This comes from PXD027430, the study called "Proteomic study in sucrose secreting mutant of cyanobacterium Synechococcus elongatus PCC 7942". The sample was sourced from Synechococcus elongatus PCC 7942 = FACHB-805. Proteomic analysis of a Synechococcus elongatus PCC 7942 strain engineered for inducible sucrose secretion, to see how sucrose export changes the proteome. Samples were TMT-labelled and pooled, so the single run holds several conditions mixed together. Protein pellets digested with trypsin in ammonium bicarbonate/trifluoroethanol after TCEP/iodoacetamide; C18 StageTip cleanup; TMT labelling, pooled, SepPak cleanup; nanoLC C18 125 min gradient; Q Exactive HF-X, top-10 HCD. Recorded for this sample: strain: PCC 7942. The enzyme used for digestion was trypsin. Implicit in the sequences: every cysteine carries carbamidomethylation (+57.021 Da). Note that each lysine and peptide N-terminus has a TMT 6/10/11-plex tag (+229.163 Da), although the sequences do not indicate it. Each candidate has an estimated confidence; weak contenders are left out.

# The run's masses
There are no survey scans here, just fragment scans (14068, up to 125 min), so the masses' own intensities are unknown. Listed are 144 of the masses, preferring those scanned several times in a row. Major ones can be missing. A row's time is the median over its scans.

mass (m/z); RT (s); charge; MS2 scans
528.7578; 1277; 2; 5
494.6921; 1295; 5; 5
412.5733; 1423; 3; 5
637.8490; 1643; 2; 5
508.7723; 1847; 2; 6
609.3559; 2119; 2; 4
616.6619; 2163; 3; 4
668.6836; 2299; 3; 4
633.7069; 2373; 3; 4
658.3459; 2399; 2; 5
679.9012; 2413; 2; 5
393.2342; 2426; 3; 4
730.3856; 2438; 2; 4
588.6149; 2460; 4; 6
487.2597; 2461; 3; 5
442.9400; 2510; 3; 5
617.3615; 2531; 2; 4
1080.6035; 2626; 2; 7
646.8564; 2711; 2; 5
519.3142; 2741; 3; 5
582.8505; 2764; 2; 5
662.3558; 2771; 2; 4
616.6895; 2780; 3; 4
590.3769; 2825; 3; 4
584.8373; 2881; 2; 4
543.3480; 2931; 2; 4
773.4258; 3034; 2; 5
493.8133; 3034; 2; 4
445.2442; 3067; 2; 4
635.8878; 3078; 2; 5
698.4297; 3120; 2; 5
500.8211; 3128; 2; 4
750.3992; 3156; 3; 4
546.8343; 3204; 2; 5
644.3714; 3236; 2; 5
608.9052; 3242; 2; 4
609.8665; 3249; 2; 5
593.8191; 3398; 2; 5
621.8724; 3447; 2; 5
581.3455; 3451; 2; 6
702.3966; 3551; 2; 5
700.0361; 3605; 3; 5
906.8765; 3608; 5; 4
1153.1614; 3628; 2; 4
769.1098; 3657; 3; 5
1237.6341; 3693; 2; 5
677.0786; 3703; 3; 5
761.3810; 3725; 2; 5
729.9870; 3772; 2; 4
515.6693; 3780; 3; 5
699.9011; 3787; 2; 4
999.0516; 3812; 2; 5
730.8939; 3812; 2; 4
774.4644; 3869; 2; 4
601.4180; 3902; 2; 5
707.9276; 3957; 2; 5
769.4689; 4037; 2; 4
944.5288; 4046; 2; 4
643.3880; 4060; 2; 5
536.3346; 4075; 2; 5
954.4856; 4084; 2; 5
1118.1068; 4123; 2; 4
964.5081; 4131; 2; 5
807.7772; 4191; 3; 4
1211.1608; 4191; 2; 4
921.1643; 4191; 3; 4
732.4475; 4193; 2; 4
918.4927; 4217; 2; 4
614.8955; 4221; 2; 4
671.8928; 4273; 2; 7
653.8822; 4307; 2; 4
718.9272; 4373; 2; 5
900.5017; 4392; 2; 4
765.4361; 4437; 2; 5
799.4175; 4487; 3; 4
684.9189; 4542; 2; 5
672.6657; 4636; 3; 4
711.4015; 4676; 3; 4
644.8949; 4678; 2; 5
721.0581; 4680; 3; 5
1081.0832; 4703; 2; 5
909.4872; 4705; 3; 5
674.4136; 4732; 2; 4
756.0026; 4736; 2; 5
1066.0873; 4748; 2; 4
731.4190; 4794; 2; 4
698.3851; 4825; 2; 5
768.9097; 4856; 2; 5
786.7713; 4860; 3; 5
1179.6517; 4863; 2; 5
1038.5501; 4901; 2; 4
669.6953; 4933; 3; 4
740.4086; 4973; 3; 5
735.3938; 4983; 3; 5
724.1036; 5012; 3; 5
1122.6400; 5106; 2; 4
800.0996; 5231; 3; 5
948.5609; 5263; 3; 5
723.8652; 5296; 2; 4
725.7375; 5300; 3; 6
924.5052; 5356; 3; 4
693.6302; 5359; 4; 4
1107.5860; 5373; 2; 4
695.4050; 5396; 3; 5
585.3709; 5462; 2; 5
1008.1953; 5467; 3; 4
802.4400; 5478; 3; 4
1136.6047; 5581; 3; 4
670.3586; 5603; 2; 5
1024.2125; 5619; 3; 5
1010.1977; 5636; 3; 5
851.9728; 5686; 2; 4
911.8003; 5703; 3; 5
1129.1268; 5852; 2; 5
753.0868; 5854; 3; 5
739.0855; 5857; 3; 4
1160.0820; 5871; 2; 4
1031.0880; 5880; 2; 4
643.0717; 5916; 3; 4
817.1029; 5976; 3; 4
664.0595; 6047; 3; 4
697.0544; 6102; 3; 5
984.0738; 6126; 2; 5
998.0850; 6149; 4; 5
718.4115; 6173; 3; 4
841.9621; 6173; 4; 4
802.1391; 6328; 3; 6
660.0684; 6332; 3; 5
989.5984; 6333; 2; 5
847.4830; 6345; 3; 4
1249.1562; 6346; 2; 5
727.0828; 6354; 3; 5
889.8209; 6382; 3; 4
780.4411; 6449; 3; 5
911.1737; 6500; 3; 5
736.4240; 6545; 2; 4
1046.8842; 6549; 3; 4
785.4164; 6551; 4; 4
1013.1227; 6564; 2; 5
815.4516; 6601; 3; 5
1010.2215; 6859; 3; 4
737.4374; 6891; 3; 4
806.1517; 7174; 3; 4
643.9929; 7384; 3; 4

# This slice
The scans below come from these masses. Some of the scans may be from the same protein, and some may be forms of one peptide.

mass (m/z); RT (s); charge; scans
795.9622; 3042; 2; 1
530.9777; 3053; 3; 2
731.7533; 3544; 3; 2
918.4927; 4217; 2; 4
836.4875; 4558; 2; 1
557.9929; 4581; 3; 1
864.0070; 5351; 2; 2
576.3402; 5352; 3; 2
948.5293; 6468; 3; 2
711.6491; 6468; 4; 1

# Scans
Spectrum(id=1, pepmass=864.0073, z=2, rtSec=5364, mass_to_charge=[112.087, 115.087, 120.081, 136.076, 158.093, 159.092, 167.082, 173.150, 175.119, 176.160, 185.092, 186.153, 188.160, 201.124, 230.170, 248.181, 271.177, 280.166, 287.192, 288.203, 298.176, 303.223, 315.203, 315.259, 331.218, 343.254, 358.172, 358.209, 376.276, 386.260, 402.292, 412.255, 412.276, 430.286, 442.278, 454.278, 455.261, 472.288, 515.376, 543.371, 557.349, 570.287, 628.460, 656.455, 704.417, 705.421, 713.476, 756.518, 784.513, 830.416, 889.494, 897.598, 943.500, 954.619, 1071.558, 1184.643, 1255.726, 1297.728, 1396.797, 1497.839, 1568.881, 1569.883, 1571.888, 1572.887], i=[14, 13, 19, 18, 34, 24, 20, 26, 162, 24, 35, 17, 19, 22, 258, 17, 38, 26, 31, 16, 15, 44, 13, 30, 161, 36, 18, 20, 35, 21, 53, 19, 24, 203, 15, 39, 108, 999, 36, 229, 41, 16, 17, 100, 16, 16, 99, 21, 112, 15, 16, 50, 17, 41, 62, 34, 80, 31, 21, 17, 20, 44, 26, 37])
Labelled peaks:
175.119  y1 +R
288.203  y2 +L
472.288  y4 +PS
830.416  y7 +GWD
943.500  y8 +L
1071.558  y10 +GA
1184.643  y11 +L
1297.728  y12 +L
1396.797  y13 +V
331.218  b1 +T
430.286  b2 +V
543.371  b3 +L
656.455  b4 +L
713.476  b5 +G
784.513  b6 +A
897.598  b7 +L
954.619  b8 +G
1255.726  b10 +WD
158.093  y1-NH3
271.177  y2-NH3
358.209  y3-NH3
454.278  y4-H2O
455.261  y4-NH3
570.287  y5-NH3
412.276  b2-H2O
303.223  a1
402.292  a2
515.376  a3
628.460  a4
756.518  a6
167.082  int(PS-H2O)
185.092  int(PS)
201.124  int(SL)
280.166  int(PSL-H2O)
298.176  int(PSL)
112.087  R-NH3 immonium
159.092  W immonium
230.170  cleaved tag
Proposed peptide: TVLLGALGWDPSLR - 99%

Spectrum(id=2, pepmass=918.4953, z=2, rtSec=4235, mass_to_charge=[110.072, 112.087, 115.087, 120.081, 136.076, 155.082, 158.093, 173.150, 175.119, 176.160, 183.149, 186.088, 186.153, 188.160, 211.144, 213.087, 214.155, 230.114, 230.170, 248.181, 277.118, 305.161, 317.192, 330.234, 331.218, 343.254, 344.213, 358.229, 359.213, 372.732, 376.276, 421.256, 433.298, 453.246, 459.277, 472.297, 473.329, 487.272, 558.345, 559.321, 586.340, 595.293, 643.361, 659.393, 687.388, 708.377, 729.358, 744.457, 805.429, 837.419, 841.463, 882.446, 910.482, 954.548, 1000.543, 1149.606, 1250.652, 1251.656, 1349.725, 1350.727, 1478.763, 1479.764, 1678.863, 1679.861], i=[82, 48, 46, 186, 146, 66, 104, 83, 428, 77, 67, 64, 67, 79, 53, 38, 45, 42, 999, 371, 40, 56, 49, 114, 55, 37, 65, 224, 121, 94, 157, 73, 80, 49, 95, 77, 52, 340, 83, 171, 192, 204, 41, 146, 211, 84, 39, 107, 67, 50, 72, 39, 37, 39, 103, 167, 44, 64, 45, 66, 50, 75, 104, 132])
Labelled peaks:
175.119  y1 +R
421.256  y3 +VF
882.446  y7
1149.606  y10 +PGI
1250.652  y11 +T
1349.725  y12 +V
1478.763  y13 +E
358.229  b1 +Q
487.272  b2 +E
586.340  b3 +V
687.388  b4 +T
841.463  b6 +PG
954.548  b7 +I
158.093  y1-NH3
305.161  y2-NH3
330.234  a1
459.277  a2
558.345  a3
659.393  a4
453.246  int(PGIGQ)
112.087  R-NH3 immonium
120.081  F immonium
230.170  cleaved tag
1251.656  y11 M+1
1350.727  y12 M+1
1479.764  y13 M+1
Proposed peptide: QEVTPGIGQFEVFR - 99%

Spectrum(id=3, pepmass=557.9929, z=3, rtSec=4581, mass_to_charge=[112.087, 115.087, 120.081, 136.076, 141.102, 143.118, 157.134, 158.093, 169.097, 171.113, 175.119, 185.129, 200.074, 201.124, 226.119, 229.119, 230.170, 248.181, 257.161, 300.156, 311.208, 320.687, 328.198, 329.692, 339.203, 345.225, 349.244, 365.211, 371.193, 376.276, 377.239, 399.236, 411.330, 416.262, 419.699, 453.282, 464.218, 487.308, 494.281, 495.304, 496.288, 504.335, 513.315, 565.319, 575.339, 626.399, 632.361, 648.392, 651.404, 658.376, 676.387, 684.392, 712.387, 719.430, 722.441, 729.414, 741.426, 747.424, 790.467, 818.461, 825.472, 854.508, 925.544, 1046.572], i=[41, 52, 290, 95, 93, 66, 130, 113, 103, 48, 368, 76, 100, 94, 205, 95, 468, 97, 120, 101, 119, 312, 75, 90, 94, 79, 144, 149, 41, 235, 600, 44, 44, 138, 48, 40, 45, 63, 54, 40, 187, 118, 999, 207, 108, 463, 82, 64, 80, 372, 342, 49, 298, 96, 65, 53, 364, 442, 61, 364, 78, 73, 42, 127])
Labelled peaks:
175.119  y1 +R
345.225  y3 +GL
416.262  y4 +A
513.315  y5 +P
257.161  y5(2+)
626.399  y6 +I
741.426  y7 +D
854.508  y8 +I
925.544  y9 +A
377.239  b1 +F
575.339  b3 +PT
676.387  b4 +T
747.424  b5 +A
818.461  b6 +A
1046.572  b8 +ID
158.093  y1-NH3
328.198  y3-NH3
399.236  y4-NH3
496.288  y5-NH3
658.376  b4-H2O
729.414  b5-H2O
349.244  a1
648.392  a4
719.430  a5
790.467  a6
141.102  int(PA-CO)
143.118  int(GL-CO)
157.134  int(AI-CO)
169.097  int(PA)
171.113  int(GL)
185.129  int(AI)
201.124  int(ID-CO)
226.119  int(PAG)
229.119  int(ID)
300.156  int(PTT)
339.203  int(IPAG)
371.193  int(PTTA)
112.087  R-NH3 immonium
120.081  F immonium
230.170  cleaved tag
Proposed peptide: FPTTAAIDIPAGLR - 99%

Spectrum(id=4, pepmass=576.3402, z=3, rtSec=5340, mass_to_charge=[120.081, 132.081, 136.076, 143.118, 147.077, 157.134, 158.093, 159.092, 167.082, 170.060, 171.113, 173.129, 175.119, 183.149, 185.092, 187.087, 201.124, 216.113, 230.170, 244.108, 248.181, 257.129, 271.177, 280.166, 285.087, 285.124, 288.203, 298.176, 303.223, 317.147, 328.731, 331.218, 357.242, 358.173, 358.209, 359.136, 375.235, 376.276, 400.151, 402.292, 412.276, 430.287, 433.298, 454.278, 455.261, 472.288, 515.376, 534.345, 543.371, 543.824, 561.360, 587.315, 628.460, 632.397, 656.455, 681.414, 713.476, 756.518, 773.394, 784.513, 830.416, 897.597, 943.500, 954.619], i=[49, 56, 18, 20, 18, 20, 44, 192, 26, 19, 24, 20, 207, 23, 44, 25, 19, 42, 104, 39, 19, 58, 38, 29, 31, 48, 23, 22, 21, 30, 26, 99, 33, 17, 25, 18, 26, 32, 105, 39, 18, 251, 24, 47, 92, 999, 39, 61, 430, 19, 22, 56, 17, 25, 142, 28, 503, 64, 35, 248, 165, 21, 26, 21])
The same neutral mass as scan 1, in a different charge state and at about the same time. The peaks in common include that scan's b6, b7, b8, y1, y2, y4, y7 and y8.
Labelled peaks:
175.119  y1 +R
288.203  y2 +L
375.235  y3 +S
472.288  y4 +P
587.315  y5 +D
773.394  y6 +W
830.416  y7 +G
943.500  y8 +L
331.218  b1 +T
430.287  b2 +V
543.371  b3 +L
656.455  b4 +L
713.476  b5 +G
784.513  b6 +A
897.597  b7 +L
954.619  b8 +G
158.093  y1-NH3
271.177  y2-NH3
358.209  y3-NH3
454.278  y4-H2O
455.261  y4-NH3
412.276  b2-H2O
303.223  a1
402.292  a2
515.376  a3
628.460  a4
756.518  a6
143.118  int(LG-CO)
167.082  int(PS-H2O)
171.113  int(LG)
173.129  int(SL-CO)
185.092  int(PS)
201.124  int(SL)
216.113  int(GW-CO)
244.108  int(GW)
280.166  int(PSL-H2O)
298.176  int(PSL)
359.136  int(GWD)
159.092  W immonium
230.170  cleaved tag
Proposed peptide: TVLLGALGWDPSLR - 99%

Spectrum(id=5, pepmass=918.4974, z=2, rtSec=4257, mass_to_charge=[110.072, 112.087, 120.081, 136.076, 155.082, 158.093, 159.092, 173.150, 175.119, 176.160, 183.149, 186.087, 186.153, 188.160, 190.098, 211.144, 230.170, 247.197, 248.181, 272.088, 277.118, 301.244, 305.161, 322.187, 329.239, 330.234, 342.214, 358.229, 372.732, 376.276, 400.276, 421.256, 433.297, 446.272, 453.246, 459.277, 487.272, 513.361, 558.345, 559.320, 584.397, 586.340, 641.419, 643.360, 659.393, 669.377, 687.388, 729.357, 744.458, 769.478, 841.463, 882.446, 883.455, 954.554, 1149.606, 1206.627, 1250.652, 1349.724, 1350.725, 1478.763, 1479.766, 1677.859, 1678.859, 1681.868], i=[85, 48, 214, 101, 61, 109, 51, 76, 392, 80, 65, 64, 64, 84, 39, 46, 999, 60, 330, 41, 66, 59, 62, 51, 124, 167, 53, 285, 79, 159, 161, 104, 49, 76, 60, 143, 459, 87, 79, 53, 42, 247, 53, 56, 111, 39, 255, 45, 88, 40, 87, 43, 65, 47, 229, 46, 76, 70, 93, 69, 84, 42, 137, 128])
Same precursor as scan 2 and at about the same time. Recurring here: that scan's b7, y1, y3, y7, y10, y11, y12 and y13.
Labelled peaks:
175.119  y1 +R
322.187  y2 +F
421.256  y3 +V
882.446  y7
1149.606  y10 +PGI
1250.652  y11 +T
1349.724  y12 +V
1478.763  y13 +E
358.229  b1 +Q
487.272  b2 +E
586.340  b3 +V
687.388  b4 +T
841.463  b6 +PG
954.554  b7 +I
158.093  y1-NH3
305.161  y2-NH3
669.377  b4-H2O
330.234  a1
459.277  a2
558.345  a3
659.393  a4
155.082  int(PG)
186.087  int(GQ)
277.118  int(FE)
453.246  int(PGIGQ)
112.087  R-NH3 immonium
120.081  F immonium
230.170  cleaved tag
1350.725  y12 M+1
1479.766  y13 M+1
Proposed peptide: QEVTPGIGQFEVFR - 99%

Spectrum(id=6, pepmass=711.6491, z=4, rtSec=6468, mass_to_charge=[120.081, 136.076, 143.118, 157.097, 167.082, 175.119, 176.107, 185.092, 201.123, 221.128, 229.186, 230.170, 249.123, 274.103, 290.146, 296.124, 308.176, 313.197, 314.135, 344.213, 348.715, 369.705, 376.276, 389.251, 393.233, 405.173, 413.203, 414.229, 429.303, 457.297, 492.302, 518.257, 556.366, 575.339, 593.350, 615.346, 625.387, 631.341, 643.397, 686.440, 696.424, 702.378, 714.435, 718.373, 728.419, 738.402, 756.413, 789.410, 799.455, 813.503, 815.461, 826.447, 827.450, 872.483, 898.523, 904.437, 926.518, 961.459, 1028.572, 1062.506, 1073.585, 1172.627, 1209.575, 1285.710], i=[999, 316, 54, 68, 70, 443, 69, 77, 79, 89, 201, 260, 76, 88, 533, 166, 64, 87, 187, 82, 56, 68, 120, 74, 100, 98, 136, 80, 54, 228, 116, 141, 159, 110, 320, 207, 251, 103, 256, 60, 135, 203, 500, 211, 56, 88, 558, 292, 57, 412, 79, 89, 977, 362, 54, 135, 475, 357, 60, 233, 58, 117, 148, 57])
Labelled peaks:
175.119  y1 +R
389.251  y3 +TL
615.346  y5 +PE
308.176  y5(2+)
702.378  y6 +S
815.461  y7 +L
872.483  y8 +G
1028.572  y10 +GV
1172.627  y12 +GS
1285.710  y13 +L
344.213  b1 +N
457.297  b2 +L
556.366  b3 +V
643.397  b4 +S
714.435  b5 +A
813.503  b6 +V
625.387  b4-H2O
696.424  b5-H2O
429.303  a2
686.440  a5
296.124  int(PSE-H2O)
314.135  int(PSE)
413.203  int(VPSE)
120.081  F immonium
230.170  cleaved tag
Proposed peptide: NLVSAVPSEVFSVLGSGVGLSPETLR - 99%
Probable co-eluting peptide: YVTYAVFTGDASILDDR, 3+, precursor 712.37. Ions: y2 290.146, y3 405.173, b2 492.302, y4 518.257, b3 593.350, y5 631.341, y6 718.373, b4 756.413, y7 789.410, b5 827.450, y8 904.437, b6 926.518, y9 961.459, y10 1062.506, b7 1073.585, y11 1209.575

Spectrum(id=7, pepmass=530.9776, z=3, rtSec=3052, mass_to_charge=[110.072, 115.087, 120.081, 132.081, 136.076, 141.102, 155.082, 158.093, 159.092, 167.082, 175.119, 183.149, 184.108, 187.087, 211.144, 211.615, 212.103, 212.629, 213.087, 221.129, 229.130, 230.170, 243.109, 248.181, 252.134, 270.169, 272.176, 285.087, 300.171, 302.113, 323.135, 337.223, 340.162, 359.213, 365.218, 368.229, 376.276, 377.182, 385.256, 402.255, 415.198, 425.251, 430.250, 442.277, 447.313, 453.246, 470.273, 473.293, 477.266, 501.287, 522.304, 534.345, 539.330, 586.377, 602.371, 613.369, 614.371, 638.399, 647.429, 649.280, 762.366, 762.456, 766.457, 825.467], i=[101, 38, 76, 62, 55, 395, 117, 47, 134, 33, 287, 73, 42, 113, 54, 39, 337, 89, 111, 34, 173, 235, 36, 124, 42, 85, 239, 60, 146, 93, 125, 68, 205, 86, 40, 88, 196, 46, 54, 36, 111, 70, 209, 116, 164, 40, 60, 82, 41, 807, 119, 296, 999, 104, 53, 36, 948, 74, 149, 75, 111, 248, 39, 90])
Labelled peaks:
175.119  y1 +R
385.256  y3 +PL
442.277  y4 +G
539.330  y5 +P
270.169  y5(2+)
638.399  y6 +V
766.457  y7 +Q
359.213  b1 +E
430.250  b2 +A
501.287  b3 +A
614.371  b4 +L
825.467  b6 +PN
158.093  y1-NH3
368.229  y3-NH3
425.251  y4-NH3
522.304  y5-NH3
402.255  a2
473.293  a3
586.377  a4
155.082  int(PG)
183.149  int(LP-CO)
184.108  int(PN-CO)
211.144  int(LP)
212.103  int(PN)
243.109  int(NQ)
252.134  int(PGP)
340.162  int(PNQ)
365.218  int(PGPL)
453.246  int(LPNQ)
230.170  cleaved tag
Proposed peptide: EAALPNQVPGPLR - 99%

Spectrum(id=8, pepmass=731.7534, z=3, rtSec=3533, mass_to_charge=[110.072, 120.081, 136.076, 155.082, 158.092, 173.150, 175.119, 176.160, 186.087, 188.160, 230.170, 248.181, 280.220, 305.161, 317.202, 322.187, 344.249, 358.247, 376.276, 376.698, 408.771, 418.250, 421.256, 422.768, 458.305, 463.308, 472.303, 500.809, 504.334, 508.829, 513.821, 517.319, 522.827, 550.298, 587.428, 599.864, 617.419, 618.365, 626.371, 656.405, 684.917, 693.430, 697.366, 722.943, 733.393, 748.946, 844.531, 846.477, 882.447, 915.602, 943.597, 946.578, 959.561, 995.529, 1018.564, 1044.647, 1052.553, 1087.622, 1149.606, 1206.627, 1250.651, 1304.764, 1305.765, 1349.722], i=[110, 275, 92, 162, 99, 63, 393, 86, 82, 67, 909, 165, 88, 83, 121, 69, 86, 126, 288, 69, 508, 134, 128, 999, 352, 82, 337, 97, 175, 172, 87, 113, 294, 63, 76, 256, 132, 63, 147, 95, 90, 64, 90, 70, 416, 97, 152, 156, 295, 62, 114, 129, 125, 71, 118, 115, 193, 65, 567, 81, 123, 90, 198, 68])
Against scan 5, this peptide measures about 357.26 Da heavier. Recurring here: scan 5's y1, y2, y3, y7, y10, y11 and y12. Shifted by that mass: that scan's b2 to 844.531 (b3 here), b3 to 943.597 (b4 here), b4 to 1044.647 (b5 here).
Labelled peaks:
175.119  y1 +R
322.187  y2 +F
421.256  y3 +V
550.298  y4 +E
697.366  y5 +F
882.447  y7 +GQ
995.529  y8 +I
1052.553  y9 +G
1149.606  y10 +P
1250.651  y11 +T
1349.722  y12 +V
587.428  b1 +K
358.247  b2(2+) +Q
844.531  b3 +E
422.768  b3(2+)
943.597  b4 +V
472.303  b4(2+)
1044.647  b5 +T
522.827  b5(2+)
599.864  b7(2+) +PG
656.405  b8(2+) +I
684.917  b9(2+) +G
748.946  b10(2+) +Q
158.092  y1-NH3
305.161  y2-NH3
513.821  b5-H2O(2+)
915.602  a4
155.082  int(PG)
186.087  int(GQ)
120.081  F immonium
230.170  cleaved tag
Proposed peptide: KQEVTPGIGQFEVFR - 99%
Probable co-eluting peptide: STVTDLLQK, 2+, precursor 731.95. Ions: y1 376.276, b2 418.250, y2 504.334, b3 517.319, y3 617.419, b4 618.365, b5 733.393, b6 846.477, y6 946.578, b7 959.561, b8 1087.622

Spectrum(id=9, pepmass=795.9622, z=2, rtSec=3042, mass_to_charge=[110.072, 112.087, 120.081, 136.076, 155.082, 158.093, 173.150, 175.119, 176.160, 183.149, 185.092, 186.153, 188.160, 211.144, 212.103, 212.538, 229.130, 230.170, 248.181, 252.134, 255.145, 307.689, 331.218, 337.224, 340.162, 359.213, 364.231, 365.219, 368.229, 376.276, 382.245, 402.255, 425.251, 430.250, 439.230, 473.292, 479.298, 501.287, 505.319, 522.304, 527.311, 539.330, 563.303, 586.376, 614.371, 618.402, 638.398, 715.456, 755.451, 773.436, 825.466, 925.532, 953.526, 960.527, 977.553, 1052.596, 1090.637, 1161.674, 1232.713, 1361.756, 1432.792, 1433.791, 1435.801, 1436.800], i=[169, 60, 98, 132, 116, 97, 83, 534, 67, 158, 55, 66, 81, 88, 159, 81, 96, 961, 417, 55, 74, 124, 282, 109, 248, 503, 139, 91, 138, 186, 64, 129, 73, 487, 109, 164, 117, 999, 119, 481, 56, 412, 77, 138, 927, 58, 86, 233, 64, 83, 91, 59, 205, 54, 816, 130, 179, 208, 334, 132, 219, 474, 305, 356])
The same neutral mass as scan 7, in a different charge state and at about the same time. Recurring here: scan 7's b1, b2, b3, b4, b6, y1, y5 and y6.
Labelled peaks:
175.119  y1 +R
539.330  y5
638.398  y6 +V
977.553  y9 +PNQ
1090.637  y10 +L
1161.674  y11 +A
1232.713  y12 +A
359.213  b1 +E
430.250  b2 +A
501.287  b3 +A
614.371  b4 +L
825.466  b6 +PN
953.526  b7 +Q
1052.596  b8 +V
158.093  y1-NH3
368.229  y3-NH3
425.251  y4-NH3
522.304  y5-NH3
960.527  y9-NH3
331.218  a1
402.255  a2
473.292  a3
586.376  a4
925.532  a7
155.082  int(PG)
183.149  int(LP-CO)
211.144  int(LP)
212.103  int(PN)
252.134  int(PGP)
340.162  int(PNQ)
365.219  int(PGPL)
439.230  int(PNQV)
112.087  R-NH3 immonium
230.170  cleaved tag
Proposed peptide: EAALPNQVPGPLR - 99%

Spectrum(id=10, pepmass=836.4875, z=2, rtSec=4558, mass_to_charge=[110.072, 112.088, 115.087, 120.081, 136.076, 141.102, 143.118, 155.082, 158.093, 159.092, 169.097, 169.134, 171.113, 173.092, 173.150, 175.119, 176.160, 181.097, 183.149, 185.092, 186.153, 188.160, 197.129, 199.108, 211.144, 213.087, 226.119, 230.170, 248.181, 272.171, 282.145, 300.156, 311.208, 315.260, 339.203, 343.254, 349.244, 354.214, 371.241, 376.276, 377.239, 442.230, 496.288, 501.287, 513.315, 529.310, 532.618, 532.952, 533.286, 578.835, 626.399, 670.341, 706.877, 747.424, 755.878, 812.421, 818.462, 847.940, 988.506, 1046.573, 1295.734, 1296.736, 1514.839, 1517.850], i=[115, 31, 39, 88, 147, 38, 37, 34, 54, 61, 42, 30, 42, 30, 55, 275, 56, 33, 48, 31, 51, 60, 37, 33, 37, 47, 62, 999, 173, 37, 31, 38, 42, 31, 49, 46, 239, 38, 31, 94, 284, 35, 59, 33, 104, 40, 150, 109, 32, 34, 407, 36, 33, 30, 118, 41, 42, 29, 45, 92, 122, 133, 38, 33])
The same neutral mass as scan 3, at another charge and at about the same time. The peaks in common include that scan's b1, b5, b6, b8, y1, y5 and y6.
Labelled peaks:
175.119  y1 +R
513.315  y5
626.399  y6 +I
1295.734  y13
377.239  b1 +F
747.424  b5
818.462  b6 +A
1046.573  b8 +ID
158.093  y1-NH3
496.288  y5-NH3
349.244  a1
226.119  int(PAG)
282.145  int(PTT-H2O)
300.156  int(PTT)
339.203  int(IPAG)
442.230  int(PTTAA)
112.088  R-NH3 immonium
120.081  F immonium
230.170  cleaved tag
1296.736  y13 M+1
Proposed peptide: FPTTAAIDIPAGLR - 90%

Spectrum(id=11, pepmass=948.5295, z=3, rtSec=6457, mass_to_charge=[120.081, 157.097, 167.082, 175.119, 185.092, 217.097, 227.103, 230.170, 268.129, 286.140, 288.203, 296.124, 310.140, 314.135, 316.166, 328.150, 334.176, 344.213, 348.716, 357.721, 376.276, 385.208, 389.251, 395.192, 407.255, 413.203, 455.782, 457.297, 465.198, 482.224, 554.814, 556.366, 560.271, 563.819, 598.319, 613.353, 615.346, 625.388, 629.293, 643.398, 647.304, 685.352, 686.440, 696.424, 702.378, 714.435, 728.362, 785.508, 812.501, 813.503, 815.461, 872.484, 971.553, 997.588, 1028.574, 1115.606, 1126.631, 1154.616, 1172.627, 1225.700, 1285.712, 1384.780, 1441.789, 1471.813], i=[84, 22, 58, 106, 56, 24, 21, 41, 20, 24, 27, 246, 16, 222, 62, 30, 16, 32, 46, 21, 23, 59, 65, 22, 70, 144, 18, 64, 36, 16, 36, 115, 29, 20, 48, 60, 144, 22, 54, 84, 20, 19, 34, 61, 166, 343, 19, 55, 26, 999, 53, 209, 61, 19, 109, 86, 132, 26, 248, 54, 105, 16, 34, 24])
The same neutral mass as scan 6, at another charge and at about the same time. The peaks in common include that scan's y3, y5, y6, y7, y8, y10, y12 and y13.
Labelled peaks:
175.119  y1 +R
288.203  y2 +L
389.251  y3 +T
615.346  y5 +PE
702.378  y6 +S
815.461  y7 +L
872.484  y8 +G
971.553  y9 +V
1028.574  y10 +G
1115.606  y11 +S
1172.627  y12 +G
1285.712  y13 +L
1384.780  y14 +V
1471.813  y15 +S
344.213  b1 +N
457.297  b2 +L
556.366  b3 +V
643.398  b4 +S
714.435  b5 +A
813.503  b6 +V
997.588  b8 +PS
1126.631  b9 +E
1225.700  b10 +V
598.319  y5-NH3
685.352  y6-NH3
1154.616  y12-H2O
625.388  b4-H2O
696.424  b5-H2O
1441.789  b12-H2O
686.440  a5
785.508  a6
157.097  int(GV)
167.082  int(PS-H2O)
185.092  int(PS)
227.103  int(PE)
296.124  int(PSE-H2O)
310.140  int(PET-H2O)
314.135  int(PSE)
316.166  int(VFS-H2O)
328.150  int(PET)
334.176  int(VFS)
413.203  int(VPSE)
560.271  int(PSEVF)
647.304  int(PSEVFS)
120.081  F immonium
230.170  cleaved tag
Proposed peptide: NLVSAVPSEVFSVLGSGVGLSPETLR - 99%

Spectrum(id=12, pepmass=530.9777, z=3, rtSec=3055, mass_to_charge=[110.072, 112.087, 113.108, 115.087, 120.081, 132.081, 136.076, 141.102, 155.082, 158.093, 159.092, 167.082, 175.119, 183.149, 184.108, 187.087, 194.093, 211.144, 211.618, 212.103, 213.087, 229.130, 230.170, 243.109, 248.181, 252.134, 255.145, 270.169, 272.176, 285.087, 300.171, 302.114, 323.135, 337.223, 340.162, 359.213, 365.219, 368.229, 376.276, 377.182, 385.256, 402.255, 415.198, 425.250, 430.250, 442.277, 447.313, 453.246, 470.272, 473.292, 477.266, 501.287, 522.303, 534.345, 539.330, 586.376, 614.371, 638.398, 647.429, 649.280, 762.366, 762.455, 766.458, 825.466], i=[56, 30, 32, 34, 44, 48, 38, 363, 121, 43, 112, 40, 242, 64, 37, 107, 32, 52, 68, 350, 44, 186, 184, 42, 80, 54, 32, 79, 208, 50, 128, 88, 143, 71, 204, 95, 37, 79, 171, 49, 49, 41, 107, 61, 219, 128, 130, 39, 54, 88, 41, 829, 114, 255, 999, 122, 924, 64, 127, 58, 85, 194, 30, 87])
The same precursor as scan 7 and at about the same time. Recurring here: scan 7's b6, y1, y3, y4, y5, y5(2+), y6 and y7.
Labelled peaks:
175.119  y1 +R
385.256  y3 +PL
442.277  y4 +G
539.330  y5 +P
270.169  y5(2+)
638.398  y6 +V
766.458  y7 +Q
359.213  b1 +E
430.250  b2 +A
501.287  b3 +A
614.371  b4 +L
825.466  b6 +PN
158.093  y1-NH3
368.229  y3-NH3
425.250  y4-NH3
522.303  y5-NH3
402.255  a2
473.292  a3
586.376  a4
155.082  int(PG)
183.149  int(LP-CO)
184.108  int(PN-CO)
211.144  int(LP)
212.103  int(PN)
243.109  int(NQ)
252.134  int(PGP)
340.162  int(PNQ)
365.219  int(PGPL)
453.246  int(LPNQ)
112.087  R-NH3 immonium
230.170  cleaved tag
Proposed peptide: EAALPNQVPGPLR - 99%

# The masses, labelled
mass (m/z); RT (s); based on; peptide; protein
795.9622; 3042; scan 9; EAALPNQVPGPLR; Glutathione S-transferase (Q31Q49)
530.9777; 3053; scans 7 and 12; EAALPNQVPGPLR; Glutathione S-transferase (Q31Q49)
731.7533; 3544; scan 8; KQEVTPGIGQFEVFR; Glutathione S-transferase (Q31Q49)
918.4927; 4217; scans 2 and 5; QEVTPGIGQFEVFR; Glutathione S-transferase (Q31Q49)
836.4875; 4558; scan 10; FPTTAAIDIPAGLR; Glutathione S-transferase (Q31Q49)
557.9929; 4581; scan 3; FPTTAAIDIPAGLR; Glutathione S-transferase (Q31Q49)
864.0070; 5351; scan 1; TVLLGALGWDPSLR; Glutathione S-transferase (Q31Q49)
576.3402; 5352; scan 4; TVLLGALGWDPSLR; Glutathione S-transferase (Q31Q49)
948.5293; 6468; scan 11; NLVSAVPSEVFSVLGSGVGLSPETLR; Glutathione S-transferase (Q31Q49)
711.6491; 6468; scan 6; NLVSAVPSEVFSVLGSGVGLSPETLR; Glutathione S-transferase (Q31Q49)

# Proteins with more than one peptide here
- Scans 1, 2, 3, 4, 5, 6, 7, 8, 9, 10, 11 and 12: 6 peptides of Glutathione S-transferase (Synpcc7942_0788, Q31Q49). These scans cover residues 29-43, 107-159 and 203-216 of its 264 residues.